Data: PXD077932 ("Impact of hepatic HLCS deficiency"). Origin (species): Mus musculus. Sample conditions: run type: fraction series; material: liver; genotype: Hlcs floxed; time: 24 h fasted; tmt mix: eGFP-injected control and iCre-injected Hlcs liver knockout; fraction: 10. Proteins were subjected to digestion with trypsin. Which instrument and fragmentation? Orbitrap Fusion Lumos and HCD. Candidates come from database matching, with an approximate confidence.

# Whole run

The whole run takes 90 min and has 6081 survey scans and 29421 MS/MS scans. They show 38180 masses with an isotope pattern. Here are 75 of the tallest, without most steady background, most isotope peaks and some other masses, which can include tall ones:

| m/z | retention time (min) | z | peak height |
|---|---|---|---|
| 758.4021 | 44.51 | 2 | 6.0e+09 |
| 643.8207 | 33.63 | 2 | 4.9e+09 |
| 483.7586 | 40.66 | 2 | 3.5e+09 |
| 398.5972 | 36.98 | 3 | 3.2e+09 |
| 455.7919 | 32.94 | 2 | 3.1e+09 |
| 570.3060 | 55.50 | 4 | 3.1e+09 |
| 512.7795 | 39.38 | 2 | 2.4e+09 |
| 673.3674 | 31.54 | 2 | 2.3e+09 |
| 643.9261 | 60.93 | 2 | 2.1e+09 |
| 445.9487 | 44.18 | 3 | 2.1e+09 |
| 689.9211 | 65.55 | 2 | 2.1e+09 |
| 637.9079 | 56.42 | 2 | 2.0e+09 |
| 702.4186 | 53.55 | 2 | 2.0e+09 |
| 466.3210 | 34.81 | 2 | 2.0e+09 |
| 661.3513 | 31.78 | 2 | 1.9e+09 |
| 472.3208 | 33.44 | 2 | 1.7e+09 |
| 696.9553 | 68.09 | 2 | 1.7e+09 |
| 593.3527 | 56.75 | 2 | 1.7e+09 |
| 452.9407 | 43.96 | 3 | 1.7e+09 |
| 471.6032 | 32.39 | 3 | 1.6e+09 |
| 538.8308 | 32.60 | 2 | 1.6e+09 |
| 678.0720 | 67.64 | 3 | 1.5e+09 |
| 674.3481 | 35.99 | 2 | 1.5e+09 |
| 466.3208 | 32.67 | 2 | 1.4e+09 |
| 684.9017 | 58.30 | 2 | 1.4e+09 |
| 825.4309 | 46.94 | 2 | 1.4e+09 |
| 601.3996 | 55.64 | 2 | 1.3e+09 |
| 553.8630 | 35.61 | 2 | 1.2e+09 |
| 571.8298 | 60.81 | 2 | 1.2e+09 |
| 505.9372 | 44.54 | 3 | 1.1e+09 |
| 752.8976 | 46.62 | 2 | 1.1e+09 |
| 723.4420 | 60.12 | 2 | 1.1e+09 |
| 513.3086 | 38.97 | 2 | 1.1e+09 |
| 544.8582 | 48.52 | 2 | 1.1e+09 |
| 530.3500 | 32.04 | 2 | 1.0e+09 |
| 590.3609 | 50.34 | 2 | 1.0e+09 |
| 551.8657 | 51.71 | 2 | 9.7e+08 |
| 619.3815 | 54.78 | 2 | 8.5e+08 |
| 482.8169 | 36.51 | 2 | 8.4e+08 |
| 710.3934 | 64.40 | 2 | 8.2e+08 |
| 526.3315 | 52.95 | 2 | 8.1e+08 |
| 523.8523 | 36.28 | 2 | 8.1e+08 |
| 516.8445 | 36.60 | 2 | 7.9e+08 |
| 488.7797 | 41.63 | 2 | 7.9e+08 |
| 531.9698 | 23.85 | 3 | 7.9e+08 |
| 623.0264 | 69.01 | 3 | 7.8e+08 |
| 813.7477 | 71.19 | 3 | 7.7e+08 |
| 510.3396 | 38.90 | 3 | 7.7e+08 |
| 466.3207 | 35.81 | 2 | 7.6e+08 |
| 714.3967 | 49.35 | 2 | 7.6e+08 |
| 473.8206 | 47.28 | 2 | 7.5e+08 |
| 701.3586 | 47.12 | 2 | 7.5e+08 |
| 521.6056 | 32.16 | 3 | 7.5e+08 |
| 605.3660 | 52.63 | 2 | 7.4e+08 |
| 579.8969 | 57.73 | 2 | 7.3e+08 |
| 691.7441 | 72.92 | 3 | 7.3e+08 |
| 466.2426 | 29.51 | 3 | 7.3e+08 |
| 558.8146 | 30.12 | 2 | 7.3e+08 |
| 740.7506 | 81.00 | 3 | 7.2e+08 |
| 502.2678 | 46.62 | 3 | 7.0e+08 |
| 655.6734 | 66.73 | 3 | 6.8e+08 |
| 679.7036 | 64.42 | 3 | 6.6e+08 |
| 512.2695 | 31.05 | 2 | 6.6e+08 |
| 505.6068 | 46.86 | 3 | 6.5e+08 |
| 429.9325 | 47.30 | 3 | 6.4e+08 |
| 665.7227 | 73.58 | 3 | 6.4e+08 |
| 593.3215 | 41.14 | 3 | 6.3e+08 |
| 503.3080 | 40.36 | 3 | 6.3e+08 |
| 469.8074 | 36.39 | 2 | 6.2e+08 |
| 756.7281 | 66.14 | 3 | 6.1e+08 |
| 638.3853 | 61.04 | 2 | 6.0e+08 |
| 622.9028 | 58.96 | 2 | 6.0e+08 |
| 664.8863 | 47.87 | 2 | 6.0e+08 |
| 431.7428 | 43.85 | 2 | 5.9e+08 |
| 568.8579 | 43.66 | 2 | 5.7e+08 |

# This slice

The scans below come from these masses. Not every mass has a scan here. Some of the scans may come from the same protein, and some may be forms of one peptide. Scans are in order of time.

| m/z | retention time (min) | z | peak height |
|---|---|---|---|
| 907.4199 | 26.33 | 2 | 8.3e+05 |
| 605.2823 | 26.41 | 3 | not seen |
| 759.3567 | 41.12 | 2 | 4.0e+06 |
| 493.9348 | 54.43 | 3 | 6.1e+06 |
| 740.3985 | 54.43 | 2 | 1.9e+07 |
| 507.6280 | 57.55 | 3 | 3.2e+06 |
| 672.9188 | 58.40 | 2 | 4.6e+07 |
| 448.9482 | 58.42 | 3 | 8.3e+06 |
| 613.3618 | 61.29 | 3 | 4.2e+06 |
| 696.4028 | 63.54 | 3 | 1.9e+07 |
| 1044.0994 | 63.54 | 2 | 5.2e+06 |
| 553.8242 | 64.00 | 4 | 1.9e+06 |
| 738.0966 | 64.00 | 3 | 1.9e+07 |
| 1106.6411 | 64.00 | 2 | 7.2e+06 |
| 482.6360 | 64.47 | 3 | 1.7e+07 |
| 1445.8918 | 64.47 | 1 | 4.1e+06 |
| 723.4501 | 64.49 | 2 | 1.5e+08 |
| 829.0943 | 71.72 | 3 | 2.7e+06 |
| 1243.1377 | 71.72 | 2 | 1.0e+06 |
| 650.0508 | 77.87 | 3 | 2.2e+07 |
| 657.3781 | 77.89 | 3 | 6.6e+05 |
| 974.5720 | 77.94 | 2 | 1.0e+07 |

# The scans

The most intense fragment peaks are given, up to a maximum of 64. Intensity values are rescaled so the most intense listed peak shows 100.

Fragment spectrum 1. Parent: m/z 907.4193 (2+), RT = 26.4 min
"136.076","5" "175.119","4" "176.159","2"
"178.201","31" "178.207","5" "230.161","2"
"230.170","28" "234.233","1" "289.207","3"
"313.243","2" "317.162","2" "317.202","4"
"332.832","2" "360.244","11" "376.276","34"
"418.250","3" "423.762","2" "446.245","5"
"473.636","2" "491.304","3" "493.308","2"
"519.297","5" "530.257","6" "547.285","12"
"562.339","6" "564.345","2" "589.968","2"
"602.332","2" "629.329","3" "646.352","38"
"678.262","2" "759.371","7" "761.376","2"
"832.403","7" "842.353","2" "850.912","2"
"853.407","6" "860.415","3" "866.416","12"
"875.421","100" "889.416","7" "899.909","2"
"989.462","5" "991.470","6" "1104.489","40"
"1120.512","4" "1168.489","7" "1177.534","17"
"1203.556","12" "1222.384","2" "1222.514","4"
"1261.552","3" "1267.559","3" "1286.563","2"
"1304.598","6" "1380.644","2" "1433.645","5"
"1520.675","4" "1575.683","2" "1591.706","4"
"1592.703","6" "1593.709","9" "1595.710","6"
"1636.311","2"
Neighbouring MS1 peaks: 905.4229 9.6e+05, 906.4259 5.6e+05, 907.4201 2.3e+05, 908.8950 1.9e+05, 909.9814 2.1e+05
Fragment ions: y1 +R (175.119) | y6 (646.352) | y7 +D (761.376) | y9 +TE (991.470) | y10 +E (1120.512) | b1 +(tmt)-S (317.202) | b2 +E (446.245) | b8 (1168.489) | b9 +V (1267.559) | y5-NH3 (530.257) | y6-NH3 (629.329) | y11-CH4SO (1203.556) | y12-CH4SO (1304.598) | y13-CH4SO (1433.645) | b5-CH4SO (759.371) | b6-CH4SO (860.415) | b7-CH4SO (989.462) | b8-CH4SO (1104.489) | a1 (289.207) | a2 (418.250) | a3 (519.297) | precursor-CH4SO 2+ (875.421) | intact tag (230.170)
Leading candidate: (tmt)-SETM(ox)ETEDVPTSSR (99%)
Protein: Transferrin receptor protein 1 (Tfrc, Q62351)

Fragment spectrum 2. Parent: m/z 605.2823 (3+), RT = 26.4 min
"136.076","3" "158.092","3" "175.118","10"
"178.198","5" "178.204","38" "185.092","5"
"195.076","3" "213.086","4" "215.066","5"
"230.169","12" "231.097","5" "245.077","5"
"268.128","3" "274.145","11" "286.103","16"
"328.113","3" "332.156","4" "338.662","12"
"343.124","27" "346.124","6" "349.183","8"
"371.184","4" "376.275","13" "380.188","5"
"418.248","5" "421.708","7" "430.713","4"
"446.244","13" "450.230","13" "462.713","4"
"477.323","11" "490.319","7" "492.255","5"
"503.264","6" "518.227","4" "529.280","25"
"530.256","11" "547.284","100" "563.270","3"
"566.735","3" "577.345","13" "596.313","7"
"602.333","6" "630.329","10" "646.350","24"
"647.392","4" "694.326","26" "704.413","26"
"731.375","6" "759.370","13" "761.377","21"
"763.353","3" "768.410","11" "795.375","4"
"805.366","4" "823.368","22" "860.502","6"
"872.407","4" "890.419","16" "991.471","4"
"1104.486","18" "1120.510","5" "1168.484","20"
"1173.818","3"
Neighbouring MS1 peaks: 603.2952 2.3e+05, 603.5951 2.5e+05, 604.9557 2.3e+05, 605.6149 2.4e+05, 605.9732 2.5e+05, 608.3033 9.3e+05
Same neutral mass as scan 1, at another charge and at about the same time. Recurring here: scan 1's b2, b8, y1, y6, y7, y9 and y10.
Fragment ions: y1 +R (175.118) | y3 +SS (349.183) | y4 +T (450.230) | y5 2+ +P (274.145) | y6 +V (646.350) | y7 +D (761.377) | y8 +E (890.419) | y9 +T (991.471) | y10 +E (1120.510) | b2 +(tmt)-SE (446.244) | b4 +TM(ox) (694.326) | b5 +E (823.368) | b8 +TED (1168.484) | y1-NH3 (158.092) | y3-NH3 (332.156) | y5-NH3 (530.256) | y8-H2O (872.407) | b3-H2O (529.280) | b4-CH4SO (630.329) | b5-CH4SO (759.370) | b8-CH4SO (1104.486) | a2 (418.248) | a5 (795.375) | int(ET-H2O) (213.086) | int(ET) (231.097) | int(ED) (245.077) | int(TED-H2O) (328.113) | int(TED) (346.124) | intact tag (230.169)
Leading candidate: (tmt)-SETM(ox)ETEDVPTSSR (99%)
Protein: Transferrin receptor protein 1 (Tfrc, Q62351)

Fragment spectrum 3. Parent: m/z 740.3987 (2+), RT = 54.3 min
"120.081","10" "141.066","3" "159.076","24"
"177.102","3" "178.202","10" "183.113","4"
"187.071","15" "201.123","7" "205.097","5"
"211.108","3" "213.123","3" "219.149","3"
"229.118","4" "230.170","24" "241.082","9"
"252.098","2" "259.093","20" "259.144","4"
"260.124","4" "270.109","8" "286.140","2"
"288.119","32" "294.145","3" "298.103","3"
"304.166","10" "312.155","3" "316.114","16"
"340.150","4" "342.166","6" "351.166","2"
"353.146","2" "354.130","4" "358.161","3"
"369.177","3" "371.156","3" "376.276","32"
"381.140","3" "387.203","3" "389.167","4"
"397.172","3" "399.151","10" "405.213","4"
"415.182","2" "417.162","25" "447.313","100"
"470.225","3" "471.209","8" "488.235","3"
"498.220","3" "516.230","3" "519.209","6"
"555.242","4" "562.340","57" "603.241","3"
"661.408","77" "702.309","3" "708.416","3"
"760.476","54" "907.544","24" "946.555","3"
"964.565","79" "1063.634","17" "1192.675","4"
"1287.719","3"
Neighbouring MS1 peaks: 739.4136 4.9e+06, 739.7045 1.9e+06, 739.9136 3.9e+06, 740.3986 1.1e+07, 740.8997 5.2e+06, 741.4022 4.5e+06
Fragment ions: y1 +K(tmt) (376.276) | y2 +A (447.313) | y3 +D (562.340) | y4 +V (661.408) | y5 +V (760.476) | y6 +F (907.544) | y7 +G (964.565) | y8 +V (1063.634) | y9 +E (1192.675) | b2 +TG (159.076) | b3 +E (288.119) | b4 +E (417.162) | b5 +V (516.230) | y7-H2O (946.555) | b2-H2O (141.066) | b3-H2O (270.109) | b4-H2O (399.151) | b5-H2O (498.220) | b6-H2O (555.242) | b7-H2O (702.309) | a3 (260.124) | a4 (389.167) | a5 (488.235) | int(GF-CO) (177.102) | int(GE) (187.071) | int(EV-CO) (201.123) | int(GF) (205.097) | int(EV-H2O) (211.108) | int(EV) (229.118) | int(EE-H2O) (241.082) | int(EE) (259.093) | int(EVG) (286.140) | int(GEE-H2O) (298.103) | int(VGF) (304.166) | int(GEE) (316.114) | int(EEV-H2O) (340.150) | int(EEV) (358.161) | int(GEEV) (415.182) | imm(F) (120.081) | intact tag (230.170)
Leading candidate: TGEEVGFVVDAK(tmt) (99%)
Protein: Filamin-B (Flnb, Q80X90)

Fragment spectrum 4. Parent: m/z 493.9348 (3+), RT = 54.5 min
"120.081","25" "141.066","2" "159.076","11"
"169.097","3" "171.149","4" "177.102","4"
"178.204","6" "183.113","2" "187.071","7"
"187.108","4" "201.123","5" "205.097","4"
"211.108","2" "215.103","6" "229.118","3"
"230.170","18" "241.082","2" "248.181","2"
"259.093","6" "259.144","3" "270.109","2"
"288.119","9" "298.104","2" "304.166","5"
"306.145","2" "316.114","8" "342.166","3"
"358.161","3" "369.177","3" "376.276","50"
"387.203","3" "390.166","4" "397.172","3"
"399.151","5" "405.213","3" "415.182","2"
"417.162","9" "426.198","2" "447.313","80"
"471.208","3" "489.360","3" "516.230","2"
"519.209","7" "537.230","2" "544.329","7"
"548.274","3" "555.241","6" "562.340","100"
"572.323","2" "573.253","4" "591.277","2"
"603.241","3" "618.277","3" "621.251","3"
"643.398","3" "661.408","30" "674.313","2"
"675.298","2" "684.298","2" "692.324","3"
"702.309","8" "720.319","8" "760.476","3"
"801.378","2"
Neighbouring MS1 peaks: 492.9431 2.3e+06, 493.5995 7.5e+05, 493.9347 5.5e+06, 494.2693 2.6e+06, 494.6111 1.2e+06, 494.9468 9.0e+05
Same neutral mass as scan 3, at another charge and at about the same time. Shared peaks include that scan's b3, b4, b5, y1, y2, y3, y4 and y5.
Fragment ions: y1 +K(tmt) (376.276) | y2 +A (447.313) | y3 +D (562.340) | y4 +V (661.408) | y5 +V (760.476) | b2 +TG (159.076) | b3 +E (288.119) | b4 +E (417.162) | b5 +V (516.230) | b6 +G (573.253) | b7 +F (720.319) | y3-H2O (544.329) | y4-H2O (643.398) | b2-H2O (141.066) | b3-H2O (270.109) | b4-H2O (399.151) | b6-H2O (555.241) | b7-H2O (702.309) | b8-H2O (801.378) | a7 (692.324) | int(GF-CO) (177.102) | int(GE) (187.071) | int(VD-CO) (187.108) | int(EV-CO) (201.123) | int(GF) (205.097) | int(EV-H2O) (211.108) | int(VD) (215.103) | int(EV) (229.118) | int(EE-H2O) (241.082) | int(EE) (259.093) | int(GEE-H2O) (298.104) | int(VGF) (304.166) | int(GEE) (316.114) | int(EEV) (358.161) | int(GEEV) (415.182) | imm(F) (120.081) | intact tag (230.170)
Leading candidate: TGEEVGFVVDAK(tmt) (99%)
Protein: Filamin-B (Flnb, Q80X90)

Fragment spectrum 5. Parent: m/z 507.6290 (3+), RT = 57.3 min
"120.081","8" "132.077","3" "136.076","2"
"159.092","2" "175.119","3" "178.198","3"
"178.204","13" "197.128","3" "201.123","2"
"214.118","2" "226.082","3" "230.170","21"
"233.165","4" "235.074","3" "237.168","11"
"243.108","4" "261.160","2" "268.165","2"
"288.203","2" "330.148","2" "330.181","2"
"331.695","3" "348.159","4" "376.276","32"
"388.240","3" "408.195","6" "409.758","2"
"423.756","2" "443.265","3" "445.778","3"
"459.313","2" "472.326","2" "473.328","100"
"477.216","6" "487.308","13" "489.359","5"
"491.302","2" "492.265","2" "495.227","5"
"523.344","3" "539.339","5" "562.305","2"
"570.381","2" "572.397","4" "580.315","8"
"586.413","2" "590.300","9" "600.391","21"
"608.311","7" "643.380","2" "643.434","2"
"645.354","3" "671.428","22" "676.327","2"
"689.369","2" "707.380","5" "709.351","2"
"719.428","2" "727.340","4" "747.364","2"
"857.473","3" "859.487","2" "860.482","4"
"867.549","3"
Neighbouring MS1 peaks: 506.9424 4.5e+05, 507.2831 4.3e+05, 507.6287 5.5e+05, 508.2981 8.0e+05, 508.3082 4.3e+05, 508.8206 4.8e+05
Fragment ions: y1 +K(tmt) (376.276) | y2 +P (473.328) | y2 2+ (237.168) | y3 +V (572.397) | b2 +FL (261.160) | b3 +M(ox) (408.195) | b4 +S (495.227) | b5 +L (608.311) | b6 +V (707.380) | b4-H2O (477.216) | b5-H2O (590.300) | b6-CH4SO (643.380) | b6-H2O (689.369) | a2 (233.165) | a5 (580.315) | int(VP) (197.128) | int(SL) (201.123) | int(VN) (214.118) | int(M(ox)S) (235.074) | int(NQ) (243.108) | int(LM(ox)S-H2O) (330.148) | int(LM(ox)S) (348.159) | imm(F) (120.081) | intact tag (230.170)
Leading candidate: FLM(ox)SLVNQVPK(tmt) (99%)
Protein: Eukaryotic translation initiation factor 3 subunit F (Eif3f, Q9DCH4)

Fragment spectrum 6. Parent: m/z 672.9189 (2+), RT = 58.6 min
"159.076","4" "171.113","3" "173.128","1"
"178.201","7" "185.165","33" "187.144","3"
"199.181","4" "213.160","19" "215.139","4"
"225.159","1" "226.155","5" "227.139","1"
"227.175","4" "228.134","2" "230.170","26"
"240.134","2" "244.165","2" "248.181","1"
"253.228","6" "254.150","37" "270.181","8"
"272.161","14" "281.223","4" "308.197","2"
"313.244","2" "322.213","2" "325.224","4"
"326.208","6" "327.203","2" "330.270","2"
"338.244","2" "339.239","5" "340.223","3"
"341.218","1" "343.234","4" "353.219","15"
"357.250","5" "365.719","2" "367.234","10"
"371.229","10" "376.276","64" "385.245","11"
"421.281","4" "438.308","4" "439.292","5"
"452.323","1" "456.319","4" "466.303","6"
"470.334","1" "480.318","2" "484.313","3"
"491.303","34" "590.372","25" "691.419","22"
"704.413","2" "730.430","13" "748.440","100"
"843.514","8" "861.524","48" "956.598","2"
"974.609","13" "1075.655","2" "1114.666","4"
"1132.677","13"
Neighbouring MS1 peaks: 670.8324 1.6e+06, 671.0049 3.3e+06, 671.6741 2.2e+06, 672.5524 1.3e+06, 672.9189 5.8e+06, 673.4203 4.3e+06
Fragment ions: y1 +K(tmt) (376.276) | y2 +D (491.303) | y3 +V (590.372) | y4 +T (691.419) | y5 +G (748.440) | y6 +L (861.524) | y7 +L (974.609) | y8 +T (1075.655) | y9 +G (1132.677) | b2 +VI (213.160) | b3 +G (270.181) | b4 +T (371.229) | b5 +L (484.313) | y5-H2O (730.430) | y5-H2O 2+ (365.719) | y6-H2O (843.514) | y7-H2O (956.598) | y9-H2O (1114.666) | b4-H2O (353.219) | b5-H2O (466.303) | a2 (185.165) | a4 (343.234) | a5 (456.319) | int(GT) (159.076) | int(IG) (171.113) | int(TL-CO) (187.144) | int(LL-CO) (199.181) | int(TL) (215.139) | int(LL) (227.175) | int(IGT-H2O) (254.150) | int(IGT) (272.161) | int(IGTL) (385.245) | intact tag (230.170)
Leading candidate: VIGTLLGTVDK(tmt) (99%)
Protein: Eukaryotic translation initiation factor 3 subunit F (Eif3f, Q9DCH4)

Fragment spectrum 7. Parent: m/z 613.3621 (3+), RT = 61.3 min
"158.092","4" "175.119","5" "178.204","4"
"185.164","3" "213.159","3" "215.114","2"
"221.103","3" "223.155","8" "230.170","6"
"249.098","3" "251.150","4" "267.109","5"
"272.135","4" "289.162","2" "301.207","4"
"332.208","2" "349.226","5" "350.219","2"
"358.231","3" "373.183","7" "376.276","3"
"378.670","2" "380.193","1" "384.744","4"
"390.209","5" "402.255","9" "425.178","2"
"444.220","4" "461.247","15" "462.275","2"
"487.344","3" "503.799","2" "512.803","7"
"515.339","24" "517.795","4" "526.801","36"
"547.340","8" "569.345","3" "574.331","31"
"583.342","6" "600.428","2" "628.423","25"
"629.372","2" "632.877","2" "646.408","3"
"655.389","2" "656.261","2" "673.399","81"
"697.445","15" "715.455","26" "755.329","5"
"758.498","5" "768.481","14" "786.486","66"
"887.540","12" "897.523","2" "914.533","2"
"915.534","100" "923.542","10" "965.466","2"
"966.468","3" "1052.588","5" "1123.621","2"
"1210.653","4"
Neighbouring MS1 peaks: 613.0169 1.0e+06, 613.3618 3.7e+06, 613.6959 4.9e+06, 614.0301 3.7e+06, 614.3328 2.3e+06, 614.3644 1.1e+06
Fragment ions: y1 +R (175.119) | y3 +GG (289.162) | y4 +T (390.209) | y5 +A (461.247) | y6 +I (574.331) | y7 +V (673.399) | y9 +HI (923.542) | y9 2+ (462.275) | y11 +AE (1123.621) | y12 +S (1210.653) | b1 +(tmt)-A (301.207) | b2 +T (402.255) | b3 +L (515.339) | b4 +L (628.423) | b5 +S (715.455) | b6 +A (786.486) | b7 +E (915.534) | b8 +H (1052.588) | b8 2+ (526.801) | b9 2+ +I (583.342) | b10 2+ +V (632.877) | y1-NH3 (158.092) | y2-NH3 (215.114) | y3-NH3 (272.135) | y4-NH3 (373.183) | y5-NH3 (444.220) | y7-H2O (655.389) | b5-H2O (697.445) | b6-H2O (768.481) | b7-H2O (897.523) | b8-H2O 2+ (517.795) | a3 (487.344) | a4 (600.428) | a6 (758.498) | a7 (887.540) | int(IV-CO) (185.164) | int(IV) (213.159) | int(HI-CO) (223.155) | int(EH-H2O) (249.098) | int(HI) (251.150) | int(EH) (267.109) | int(HIV) (350.219) | int(EHI) (380.193) | int(SAEH) (425.178) | intact tag (230.170)
Leading candidate: (tmt)-ATLLSAEHIVIATGGR (99%)
Protein: Thioredoxin reductase 2, mitochondrial (Txnrd2, Q9JLT4)

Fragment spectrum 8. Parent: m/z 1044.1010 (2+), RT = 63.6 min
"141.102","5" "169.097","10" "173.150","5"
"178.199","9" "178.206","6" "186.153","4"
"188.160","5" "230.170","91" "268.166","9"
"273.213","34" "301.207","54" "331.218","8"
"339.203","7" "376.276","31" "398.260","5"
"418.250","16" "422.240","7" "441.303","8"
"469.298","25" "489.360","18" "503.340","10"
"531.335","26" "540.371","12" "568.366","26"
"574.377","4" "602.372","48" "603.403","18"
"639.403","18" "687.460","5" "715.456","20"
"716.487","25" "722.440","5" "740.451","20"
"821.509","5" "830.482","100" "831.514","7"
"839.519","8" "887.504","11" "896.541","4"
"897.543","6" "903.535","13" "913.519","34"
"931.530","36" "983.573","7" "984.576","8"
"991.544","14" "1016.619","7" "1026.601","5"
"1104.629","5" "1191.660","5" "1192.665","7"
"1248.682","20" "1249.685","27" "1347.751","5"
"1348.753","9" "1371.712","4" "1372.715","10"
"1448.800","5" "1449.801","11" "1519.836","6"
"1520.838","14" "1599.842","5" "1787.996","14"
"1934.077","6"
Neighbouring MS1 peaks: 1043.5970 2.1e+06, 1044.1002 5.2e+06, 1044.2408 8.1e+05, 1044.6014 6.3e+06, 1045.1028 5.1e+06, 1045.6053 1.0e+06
Fragment ions: y1 +K(tmt) (376.276) | y2 +L (489.360) | y3 +N (603.403) | y4 +L (716.487) | y5 +D (831.514) | y6 +C(cam) (991.544) | y7 +I (1104.629) | y8 +S (1191.660) | y9 +G (1248.682) | y10 +V (1347.751) | y11 +T (1448.800) | y12 +A (1519.836) | b1 +(tmt)-A (301.207) | b2 +P (398.260) | b3 +A (469.298) | b4 +V (568.366) | b5 +A (639.403) | b6 +T (740.451) | b7 +V (839.519) | b8 +G (896.541) | b9 +S (983.573) | b12 +IC(cam)D (1371.712) | b6-H2O (722.440) | b7-H2O (821.509) | a1 (273.213) | a3 (441.303) | a4 (540.371) | int(PAV) (268.166) | int(PAVA) (339.203) | intact tag (230.170) | b9 M+1 (984.576) | y8 M+1 (1192.665) | y9 M+1 (1249.685)
Leading candidate: (tmt)-APAVATVGSIC(cam)DLNLK(tmt) (99%)
Protein: Filamin-B (Flnb, Q80X90)

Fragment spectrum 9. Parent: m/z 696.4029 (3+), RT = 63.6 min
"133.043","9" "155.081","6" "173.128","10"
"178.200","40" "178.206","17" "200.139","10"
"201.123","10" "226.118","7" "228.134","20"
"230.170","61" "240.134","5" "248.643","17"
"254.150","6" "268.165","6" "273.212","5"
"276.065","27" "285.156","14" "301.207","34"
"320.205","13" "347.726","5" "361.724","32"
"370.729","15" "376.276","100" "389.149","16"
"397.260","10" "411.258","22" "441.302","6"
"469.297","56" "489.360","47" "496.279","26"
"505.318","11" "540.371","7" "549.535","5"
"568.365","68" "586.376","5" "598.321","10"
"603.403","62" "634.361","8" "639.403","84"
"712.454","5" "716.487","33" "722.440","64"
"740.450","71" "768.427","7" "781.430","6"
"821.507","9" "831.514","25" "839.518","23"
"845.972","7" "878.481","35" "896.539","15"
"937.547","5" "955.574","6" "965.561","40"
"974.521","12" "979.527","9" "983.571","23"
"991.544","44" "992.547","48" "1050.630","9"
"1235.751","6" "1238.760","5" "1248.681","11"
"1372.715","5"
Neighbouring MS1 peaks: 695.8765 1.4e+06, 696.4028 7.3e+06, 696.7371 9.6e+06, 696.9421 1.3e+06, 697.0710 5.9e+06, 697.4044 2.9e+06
Same neutral mass as scan 8, in a different charge state and at about the same time. The peaks in common include that scan's b9, y1, y2, y3, y4, y5, y6 and y9.
Fragment ions: y1 +K(tmt) (376.276) | y2 +L (489.360) | y3 +N (603.403) | y4 +L (716.487) | y5 +D (831.514) | y6 +C(cam) (991.544) | y6 2+ (496.279) | y9 +GSI (1248.681) | b1 +(tmt)-A (301.207) | b3 +PA (469.297) | b4 +V (568.365) | b5 +A (639.403) | b6 +T (740.450) | b7 +V (839.518) | b8 +G (896.539) | b9 +S (983.571) | y3-NH3 (586.376) | y6-NH3 (974.521) | b6-H2O (722.440) | b7-H2O (821.507) | b9-H2O (965.561) | a1 (273.212) | a3 (441.302) | a4 (540.371) | a6 (712.454) | a9 (955.574) | int(TV-CO) (173.128) | int(LN-CO) (200.139) | int(TV) (201.123) | int(LN) (228.134) | int(PAV) (268.165) | int(C(cam)D) (276.065) | int(IC(cam)D) (389.149) | imm(C(cam)) (133.043) | intact tag (230.170) | y6 M+1 (992.547)
Leading candidate: (tmt)-APAVATVGSIC(cam)DLNLK(tmt) (99%)
Protein: Filamin-B (Flnb, Q80X90)

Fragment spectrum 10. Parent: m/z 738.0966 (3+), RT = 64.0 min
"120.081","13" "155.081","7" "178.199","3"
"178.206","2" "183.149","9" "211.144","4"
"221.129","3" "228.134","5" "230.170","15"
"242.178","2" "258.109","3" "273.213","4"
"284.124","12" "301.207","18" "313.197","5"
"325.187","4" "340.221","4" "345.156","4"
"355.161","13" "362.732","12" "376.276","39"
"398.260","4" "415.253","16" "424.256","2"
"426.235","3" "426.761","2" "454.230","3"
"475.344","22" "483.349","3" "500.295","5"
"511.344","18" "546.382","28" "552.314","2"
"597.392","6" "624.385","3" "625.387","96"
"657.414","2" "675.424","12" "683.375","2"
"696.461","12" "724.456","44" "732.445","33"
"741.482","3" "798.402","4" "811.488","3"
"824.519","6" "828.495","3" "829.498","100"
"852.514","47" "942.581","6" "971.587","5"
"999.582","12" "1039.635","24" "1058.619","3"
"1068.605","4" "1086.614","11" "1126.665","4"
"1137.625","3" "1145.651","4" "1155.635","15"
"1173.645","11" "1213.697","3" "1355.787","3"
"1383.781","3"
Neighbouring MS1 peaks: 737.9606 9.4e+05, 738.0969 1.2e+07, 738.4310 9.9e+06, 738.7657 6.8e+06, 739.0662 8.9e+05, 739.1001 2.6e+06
Fragment ions: y1 +K(tmt) (376.276) | y2 +V (475.344) | y3 +A (546.382) | y4 +E (675.424) | y5 +G (732.445) | y6 +P (829.498) | y6 2+ (415.253) | y7 +L (942.581) | y8 +P (1039.635) | y9 +S (1126.665) | y10 +S (1213.697) | b1 +(tmt)-A (301.207) | b2 +P (398.260) | b3 +L (511.344) | b4 +N (625.387) | b5 +V (724.456) | b6 +Q (852.514) | b7 +F (999.582) | b8 +S (1086.614) | b9 +S (1173.645) | b11 +PL (1383.781) | y4-H2O (657.414) | y6-H2O (811.488) | b8-H2O (1068.605) | b9-H2O (1155.635) | a1 (273.213) | a3 (483.349) | a4 (597.392) | a5 (696.461) | a6 (824.519) | a7 (971.587) | a8 (1058.619) | a9 (1145.651) | a11 (1355.787) | int(PG) (155.081) | int(PL-CO) (183.149) | int(PL) (211.144) | int(LN) (228.134) | int(GEA) (258.109) | int(PGE) (284.124) | int(PLN) (325.187) | int(PGEA) (355.161) | int(PLNV) (424.256) | int(PGEAV) (454.230) | int(PLNVQ) (552.314) | imm(F) (120.081) | intact tag (230.170)
Leading candidate: (tmt)-APLNVQFSSPLPGEAVK(tmt) (99%)
Protein: Filamin-B (Flnb, Q80X90)

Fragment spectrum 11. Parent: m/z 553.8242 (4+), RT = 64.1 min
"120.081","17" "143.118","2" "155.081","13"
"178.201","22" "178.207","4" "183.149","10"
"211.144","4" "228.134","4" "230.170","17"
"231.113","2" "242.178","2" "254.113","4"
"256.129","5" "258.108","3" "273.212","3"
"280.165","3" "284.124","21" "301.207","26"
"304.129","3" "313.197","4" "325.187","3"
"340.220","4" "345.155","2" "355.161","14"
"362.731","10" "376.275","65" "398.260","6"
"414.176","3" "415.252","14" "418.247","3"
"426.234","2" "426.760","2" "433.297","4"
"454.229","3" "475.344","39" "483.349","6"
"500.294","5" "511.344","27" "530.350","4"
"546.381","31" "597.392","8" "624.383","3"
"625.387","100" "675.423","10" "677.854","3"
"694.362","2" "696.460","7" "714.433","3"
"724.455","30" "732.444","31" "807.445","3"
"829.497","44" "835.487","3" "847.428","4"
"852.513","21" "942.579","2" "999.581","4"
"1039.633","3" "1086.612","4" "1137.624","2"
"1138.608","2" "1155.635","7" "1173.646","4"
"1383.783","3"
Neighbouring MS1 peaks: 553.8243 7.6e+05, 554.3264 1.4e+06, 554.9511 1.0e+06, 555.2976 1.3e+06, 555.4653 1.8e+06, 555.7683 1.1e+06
Same neutral mass as scan 10, at another charge and at about the same time. Shared peaks include that scan's y2, y3, y4, y5, y6, y6 2+, y7 and y8.
Fragment ions: y1 +K(tmt) (376.275) | y2 +V (475.344) | y3 +A (546.381) | y4 +E (675.423) | y5 +G (732.444) | y6 +P (829.497) | y6 2+ (415.252) | y7 +L (942.579) | y8 +P (1039.633) | b1 +(tmt)-A (301.207) | b2 +P (398.260) | b3 +L (511.344) | b4 +N (625.387) | b5 +V (724.455) | b6 +Q (852.513) | b7 +F (999.581) | b8 +S (1086.612) | b9 +S (1173.646) | b11 +PL (1383.783) | y5-H2O (714.433) | b6-NH3 (835.487) | b9-H2O (1155.635) | a1 (273.212) | a3 (483.349) | a4 (597.392) | a5 (696.460) | int(PG) (155.081) | int(PL-CO) (183.149) | int(PL) (211.144) | int(LN) (228.134) | int(GEA) (258.108) | int(PGE) (284.124) | int(PLN) (325.187) | int(PGEA) (355.161) | int(PGEAV) (454.229) | imm(F) (120.081) | intact tag (230.170)
Leading candidate: (tmt)-APLNVQFSSPLPGEAVK(tmt) (99%)
Protein: Filamin-B (Flnb, Q80X90)

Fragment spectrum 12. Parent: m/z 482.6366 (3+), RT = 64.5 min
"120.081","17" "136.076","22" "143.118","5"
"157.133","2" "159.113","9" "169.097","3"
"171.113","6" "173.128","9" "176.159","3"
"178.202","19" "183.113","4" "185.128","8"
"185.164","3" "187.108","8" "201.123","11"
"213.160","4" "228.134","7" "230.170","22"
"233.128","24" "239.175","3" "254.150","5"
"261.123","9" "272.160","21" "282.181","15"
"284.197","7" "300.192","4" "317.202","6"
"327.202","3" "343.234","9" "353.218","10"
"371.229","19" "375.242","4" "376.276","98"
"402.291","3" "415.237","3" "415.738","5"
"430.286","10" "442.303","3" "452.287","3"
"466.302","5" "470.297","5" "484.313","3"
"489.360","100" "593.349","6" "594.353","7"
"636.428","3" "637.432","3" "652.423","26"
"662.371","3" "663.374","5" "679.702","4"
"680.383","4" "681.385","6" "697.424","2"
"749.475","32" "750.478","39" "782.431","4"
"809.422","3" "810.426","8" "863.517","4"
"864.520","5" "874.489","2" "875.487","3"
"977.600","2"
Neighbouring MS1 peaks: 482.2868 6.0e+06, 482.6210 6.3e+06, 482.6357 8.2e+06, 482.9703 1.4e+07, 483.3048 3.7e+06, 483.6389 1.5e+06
Fragment ions: y1 +K(tmt) (376.276) | y2 +I (489.360) | y3 +Y (652.423) | y4 +P (749.475) | y4 2+ (375.242) | y5 +N (863.517) | b2 +VS (187.108) | b3 +L (300.192) | b4 +A (371.229) | b5 +V (470.297) | b7 +LN (697.424) | b2-H2O (169.097) | b3-H2O (282.181) | b4-H2O (353.218) | b5-H2O (452.287) | a2 (159.113) | a4 (343.234) | a5 (442.303) | int(AV-CO) (143.118) | int(LA-CO) (157.133) | int(AV) (171.113) | int(SL-CO) (173.128) | int(SL-H2O) (183.113) | int(LA) (185.128) | int(VL-CO) (185.164) | int(SL) (201.123) | int(VL) (213.160) | int(LN) (228.134) | int(PY-CO) (233.128) | int(SLA-H2O) (254.150) | int(PY) (261.123) | int(SLA) (272.160) | int(LAV) (284.197) | int(VLN) (327.202) | imm(Y) (136.076) | intact tag (230.170)
Leading candidate: VSLAVLNPYIK(tmt) (99%)
Protein: ATP synthase peripheral stalk subunit OSCP, mitochondrial (Atp5po, Q9DB20)

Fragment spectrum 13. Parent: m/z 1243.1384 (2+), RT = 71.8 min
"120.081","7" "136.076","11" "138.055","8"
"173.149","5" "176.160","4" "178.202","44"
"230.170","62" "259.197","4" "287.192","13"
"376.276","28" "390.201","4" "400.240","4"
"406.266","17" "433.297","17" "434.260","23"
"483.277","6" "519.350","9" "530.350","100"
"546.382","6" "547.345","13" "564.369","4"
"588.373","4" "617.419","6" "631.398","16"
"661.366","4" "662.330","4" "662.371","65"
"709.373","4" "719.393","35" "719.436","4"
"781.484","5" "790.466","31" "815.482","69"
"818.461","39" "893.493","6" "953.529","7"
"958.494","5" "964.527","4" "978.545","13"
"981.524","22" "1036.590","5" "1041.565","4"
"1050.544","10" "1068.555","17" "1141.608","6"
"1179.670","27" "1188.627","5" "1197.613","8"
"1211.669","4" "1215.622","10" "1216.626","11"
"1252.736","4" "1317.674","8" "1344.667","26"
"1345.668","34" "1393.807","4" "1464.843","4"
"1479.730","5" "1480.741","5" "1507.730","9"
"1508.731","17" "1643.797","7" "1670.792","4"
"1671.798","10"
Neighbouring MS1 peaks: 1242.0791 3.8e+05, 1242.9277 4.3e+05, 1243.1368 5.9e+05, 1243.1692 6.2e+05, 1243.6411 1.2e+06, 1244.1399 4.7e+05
Fragment ions: y1 +K(tmt) (376.276) | y2 +G (433.297) | y3 +P (530.350) | y4 +T (631.398) | y6 +PS (815.482) | y7 +Y (978.545) | y8 +Y (1141.608) | b1 +(tmt)-G (287.192) | b2 +F (434.260) | b3 +L (547.345) | b4 +D (662.371) | b5 +G (719.393) | b6 +V (818.461) | b7 +Y (981.524) | b8 +S (1068.555) | b9 +F (1215.622) | b10 +E (1344.667) | b11 +Y (1507.730) | b12 +Y (1670.792) | b8-H2O (1050.544) | b9-H2O (1197.613) | a1 (259.197) | a2 (406.266) | a3 (519.350) | a6 (790.466) | a7 (953.529) | a11 (1479.730) | imm(F) (120.081) | imm(Y) (136.076) | intact tag (230.170) | b9 M+1 (1216.626) | b10 M+1 (1345.668) | a11 M+1 (1480.741)
Leading candidate: (tmt)-GFLDGVYSFEYYPSTPGK(tmt) (99%)
Protein: Filamin-B (Flnb, Q80X90)

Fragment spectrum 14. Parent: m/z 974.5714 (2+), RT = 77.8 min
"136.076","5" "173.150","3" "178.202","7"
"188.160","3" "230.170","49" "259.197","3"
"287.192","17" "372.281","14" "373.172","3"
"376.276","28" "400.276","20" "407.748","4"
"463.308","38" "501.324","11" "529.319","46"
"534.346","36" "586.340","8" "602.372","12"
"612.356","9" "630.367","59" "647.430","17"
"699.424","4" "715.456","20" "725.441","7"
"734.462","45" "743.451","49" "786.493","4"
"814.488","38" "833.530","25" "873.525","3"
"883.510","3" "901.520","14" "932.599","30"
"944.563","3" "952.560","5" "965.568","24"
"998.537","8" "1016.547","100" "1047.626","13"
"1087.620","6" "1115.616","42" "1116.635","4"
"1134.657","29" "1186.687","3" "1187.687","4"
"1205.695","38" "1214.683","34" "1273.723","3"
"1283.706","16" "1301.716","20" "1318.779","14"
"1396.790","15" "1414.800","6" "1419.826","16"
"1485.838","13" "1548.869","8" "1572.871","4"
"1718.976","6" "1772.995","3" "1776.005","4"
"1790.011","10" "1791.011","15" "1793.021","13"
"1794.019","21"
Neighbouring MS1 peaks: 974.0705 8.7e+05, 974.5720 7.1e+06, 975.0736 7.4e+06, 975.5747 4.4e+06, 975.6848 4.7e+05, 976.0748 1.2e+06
Fragment ions: y1 +K(tmt) (376.276) | y2 +S (463.308) | y3 +A (534.346) | y4 +L (647.430) | y5 +S (734.462) | y6 +V (833.530) | y7 +V (932.599) | y8 +D (1047.626) | y9 +S (1134.657) | y10 +A (1205.695) | y11 +I (1318.779) | y12 +T (1419.826) | y13 +E (1548.869) | b1 +(tmt)-G (287.192) | b2 +L (400.276) | b3 +E (529.319) | b4 +T (630.367) | b5 +I (743.451) | b6 +A (814.488) | b7 +S (901.520) | b8 +D (1016.547) | b9 +V (1115.616) | b10 +V (1214.683) | b11 +S (1301.716) | b12 +L (1414.800) | b13 +A (1485.838) | b14 +S (1572.871) | y10-H2O (1187.687) | b4-H2O (612.356) | b5-H2O (725.441) | b7-H2O (883.510) | b8-H2O (998.537) | b11-H2O (1283.706) | b12-H2O (1396.790) | a1 (259.197) | a2 (372.281) | a3 (501.324) | a4 (602.372) | a5 (715.456) | a6 (786.493) | a7 (873.525) | a9 (1087.620) | a10 (1186.687) | a11 (1273.723) | precursor-H2O 2+ (965.568) | int(ASDV) (373.172) | intact tag (230.170)
Leading candidate: (tmt)-GLETIASDVVSLASK(tmt) (99%)
Protein: Dihydrolipoyllysine-residue acetyltransferase component of pyruvate dehydrogenase complex, mitochondrial (Dlat, Q8BMF4)

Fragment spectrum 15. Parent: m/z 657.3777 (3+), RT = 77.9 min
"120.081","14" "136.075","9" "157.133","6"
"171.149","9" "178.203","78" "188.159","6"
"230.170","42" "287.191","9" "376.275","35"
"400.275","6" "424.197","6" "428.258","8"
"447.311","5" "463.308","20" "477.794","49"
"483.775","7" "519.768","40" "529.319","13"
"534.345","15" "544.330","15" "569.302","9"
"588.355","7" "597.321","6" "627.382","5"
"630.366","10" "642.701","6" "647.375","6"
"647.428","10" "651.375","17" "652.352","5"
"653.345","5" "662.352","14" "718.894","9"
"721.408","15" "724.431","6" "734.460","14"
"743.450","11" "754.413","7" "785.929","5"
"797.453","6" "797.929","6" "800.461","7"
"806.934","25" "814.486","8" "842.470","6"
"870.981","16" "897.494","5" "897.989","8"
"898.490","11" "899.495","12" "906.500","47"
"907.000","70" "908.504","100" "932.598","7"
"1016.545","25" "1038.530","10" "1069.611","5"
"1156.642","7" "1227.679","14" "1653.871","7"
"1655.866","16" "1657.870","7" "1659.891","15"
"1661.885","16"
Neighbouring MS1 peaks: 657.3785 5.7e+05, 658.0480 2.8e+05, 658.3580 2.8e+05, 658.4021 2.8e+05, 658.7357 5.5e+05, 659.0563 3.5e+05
Relative to scan 14, this peptide measures about 21.98 Da heavier. The peaks in common include scan 14's b5, b6, y1, y2, y3, y4, y5 and y7. Moved by the same mass: that scan's b8 to 1038.530, y8 to 1069.611, y9 to 1156.642, y10 to 1227.679.
Fragment ions: y1 +K(tmt) (376.275) | y2 +S (463.308) | y3 +A (534.345) | y4 +L (647.428) | y5 +S (734.460) | y7 +VV (932.598) | y8 +D(na) (1069.611) | y9 +S (1156.642) | y10 +A (1227.679) | y12 2+ +TI (721.408) | y13 2+ +E (785.929) | y14 2+ +L (842.470) | b1 +(tmt)-G (287.191) | b2 +L (400.275) | b3 +E (529.319) | b4 +T (630.366) | b5 +I (743.450) | b6 +A (814.486) | b8 +SD(na) (1038.530) | precursor-H2O 3+ (651.375) | intact tag (230.170)
Leading candidate: (tmt)-GLETIASDVVSLASK(tmt) with a sodium ion in place of a proton (+21.982 Da) (unlocalised) (90%)
Protein: Dihydrolipoyllysine-residue acetyltransferase component of pyruvate dehydrogenase complex, mitochondrial (Dlat, Q8BMF4)

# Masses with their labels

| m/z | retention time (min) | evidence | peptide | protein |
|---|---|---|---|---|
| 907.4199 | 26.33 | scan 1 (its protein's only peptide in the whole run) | (tmt)-SETM(ox)ETEDVPTSSR | Tfrc (rests on one peptide) |
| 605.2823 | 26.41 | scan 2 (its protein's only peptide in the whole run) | (tmt)-SETM(ox)ETEDVPTSSR | Tfrc (rests on one peptide) |
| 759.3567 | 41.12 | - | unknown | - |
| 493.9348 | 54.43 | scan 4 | TGEEVGFVVDAK(tmt) | Flnb |
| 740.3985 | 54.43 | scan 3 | TGEEVGFVVDAK(tmt) | Flnb |
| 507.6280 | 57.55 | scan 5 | FLM(ox)SLVNQVPK(tmt) | Eif3f |
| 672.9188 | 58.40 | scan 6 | VIGTLLGTVDK(tmt) | Eif3f |
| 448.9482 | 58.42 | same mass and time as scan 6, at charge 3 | VIGTLLGTVDK(tmt) | Eif3f |
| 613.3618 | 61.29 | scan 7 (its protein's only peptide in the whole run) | (tmt)-ATLLSAEHIVIATGGR | Txnrd2 (rests on one peptide) |
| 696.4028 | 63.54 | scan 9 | (tmt)-APAVATVGSIC(cam)DLNLK(tmt) | Flnb |
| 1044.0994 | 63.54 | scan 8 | (tmt)-APAVATVGSIC(cam)DLNLK(tmt) | Flnb |
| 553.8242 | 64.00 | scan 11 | (tmt)-APLNVQFSSPLPGEAVK(tmt) | Flnb |
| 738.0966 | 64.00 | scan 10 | (tmt)-APLNVQFSSPLPGEAVK(tmt) | Flnb |
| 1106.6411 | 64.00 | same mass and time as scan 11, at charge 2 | (tmt)-APLNVQFSSPLPGEAVK(tmt) | Flnb |
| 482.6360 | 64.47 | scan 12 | VSLAVLNPYIK(tmt) | Atp5po |
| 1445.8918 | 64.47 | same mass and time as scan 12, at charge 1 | VSLAVLNPYIK(tmt) | Atp5po |
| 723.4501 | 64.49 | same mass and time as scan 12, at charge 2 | VSLAVLNPYIK(tmt) | Atp5po |
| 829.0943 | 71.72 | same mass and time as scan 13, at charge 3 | (tmt)-GFLDGVYSFEYYPSTPGK(tmt) | Flnb |
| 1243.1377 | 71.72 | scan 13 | (tmt)-GFLDGVYSFEYYPSTPGK(tmt) | Flnb |
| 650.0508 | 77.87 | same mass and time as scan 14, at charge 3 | (tmt)-GLETIASDVVSLASK(tmt) | Dlat |
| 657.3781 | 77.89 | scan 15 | (tmt)-GLETIASDVVSLASK(tmt) plus a sodium ion in place of a proton (+21.982 Da), site not determined | Dlat |
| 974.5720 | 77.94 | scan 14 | (tmt)-GLETIASDVVSLASK(tmt) | Dlat |

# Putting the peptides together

- Scans 3, 4, 8, 9, 10, 11 and 13: 4 peptides of Filamin-B (Flnb, Q80X90). These scans cover residues 505-522, 878-894, 1630-1641 and 2105-2120 of its 2602 residues.
- Scans 5 and 6: 2 peptides of Eukaryotic translation initiation factor 3 subunit F (Eif3f, Q9DCH4). These scans cover residues 120-130 and 311-321 of its 361 residues.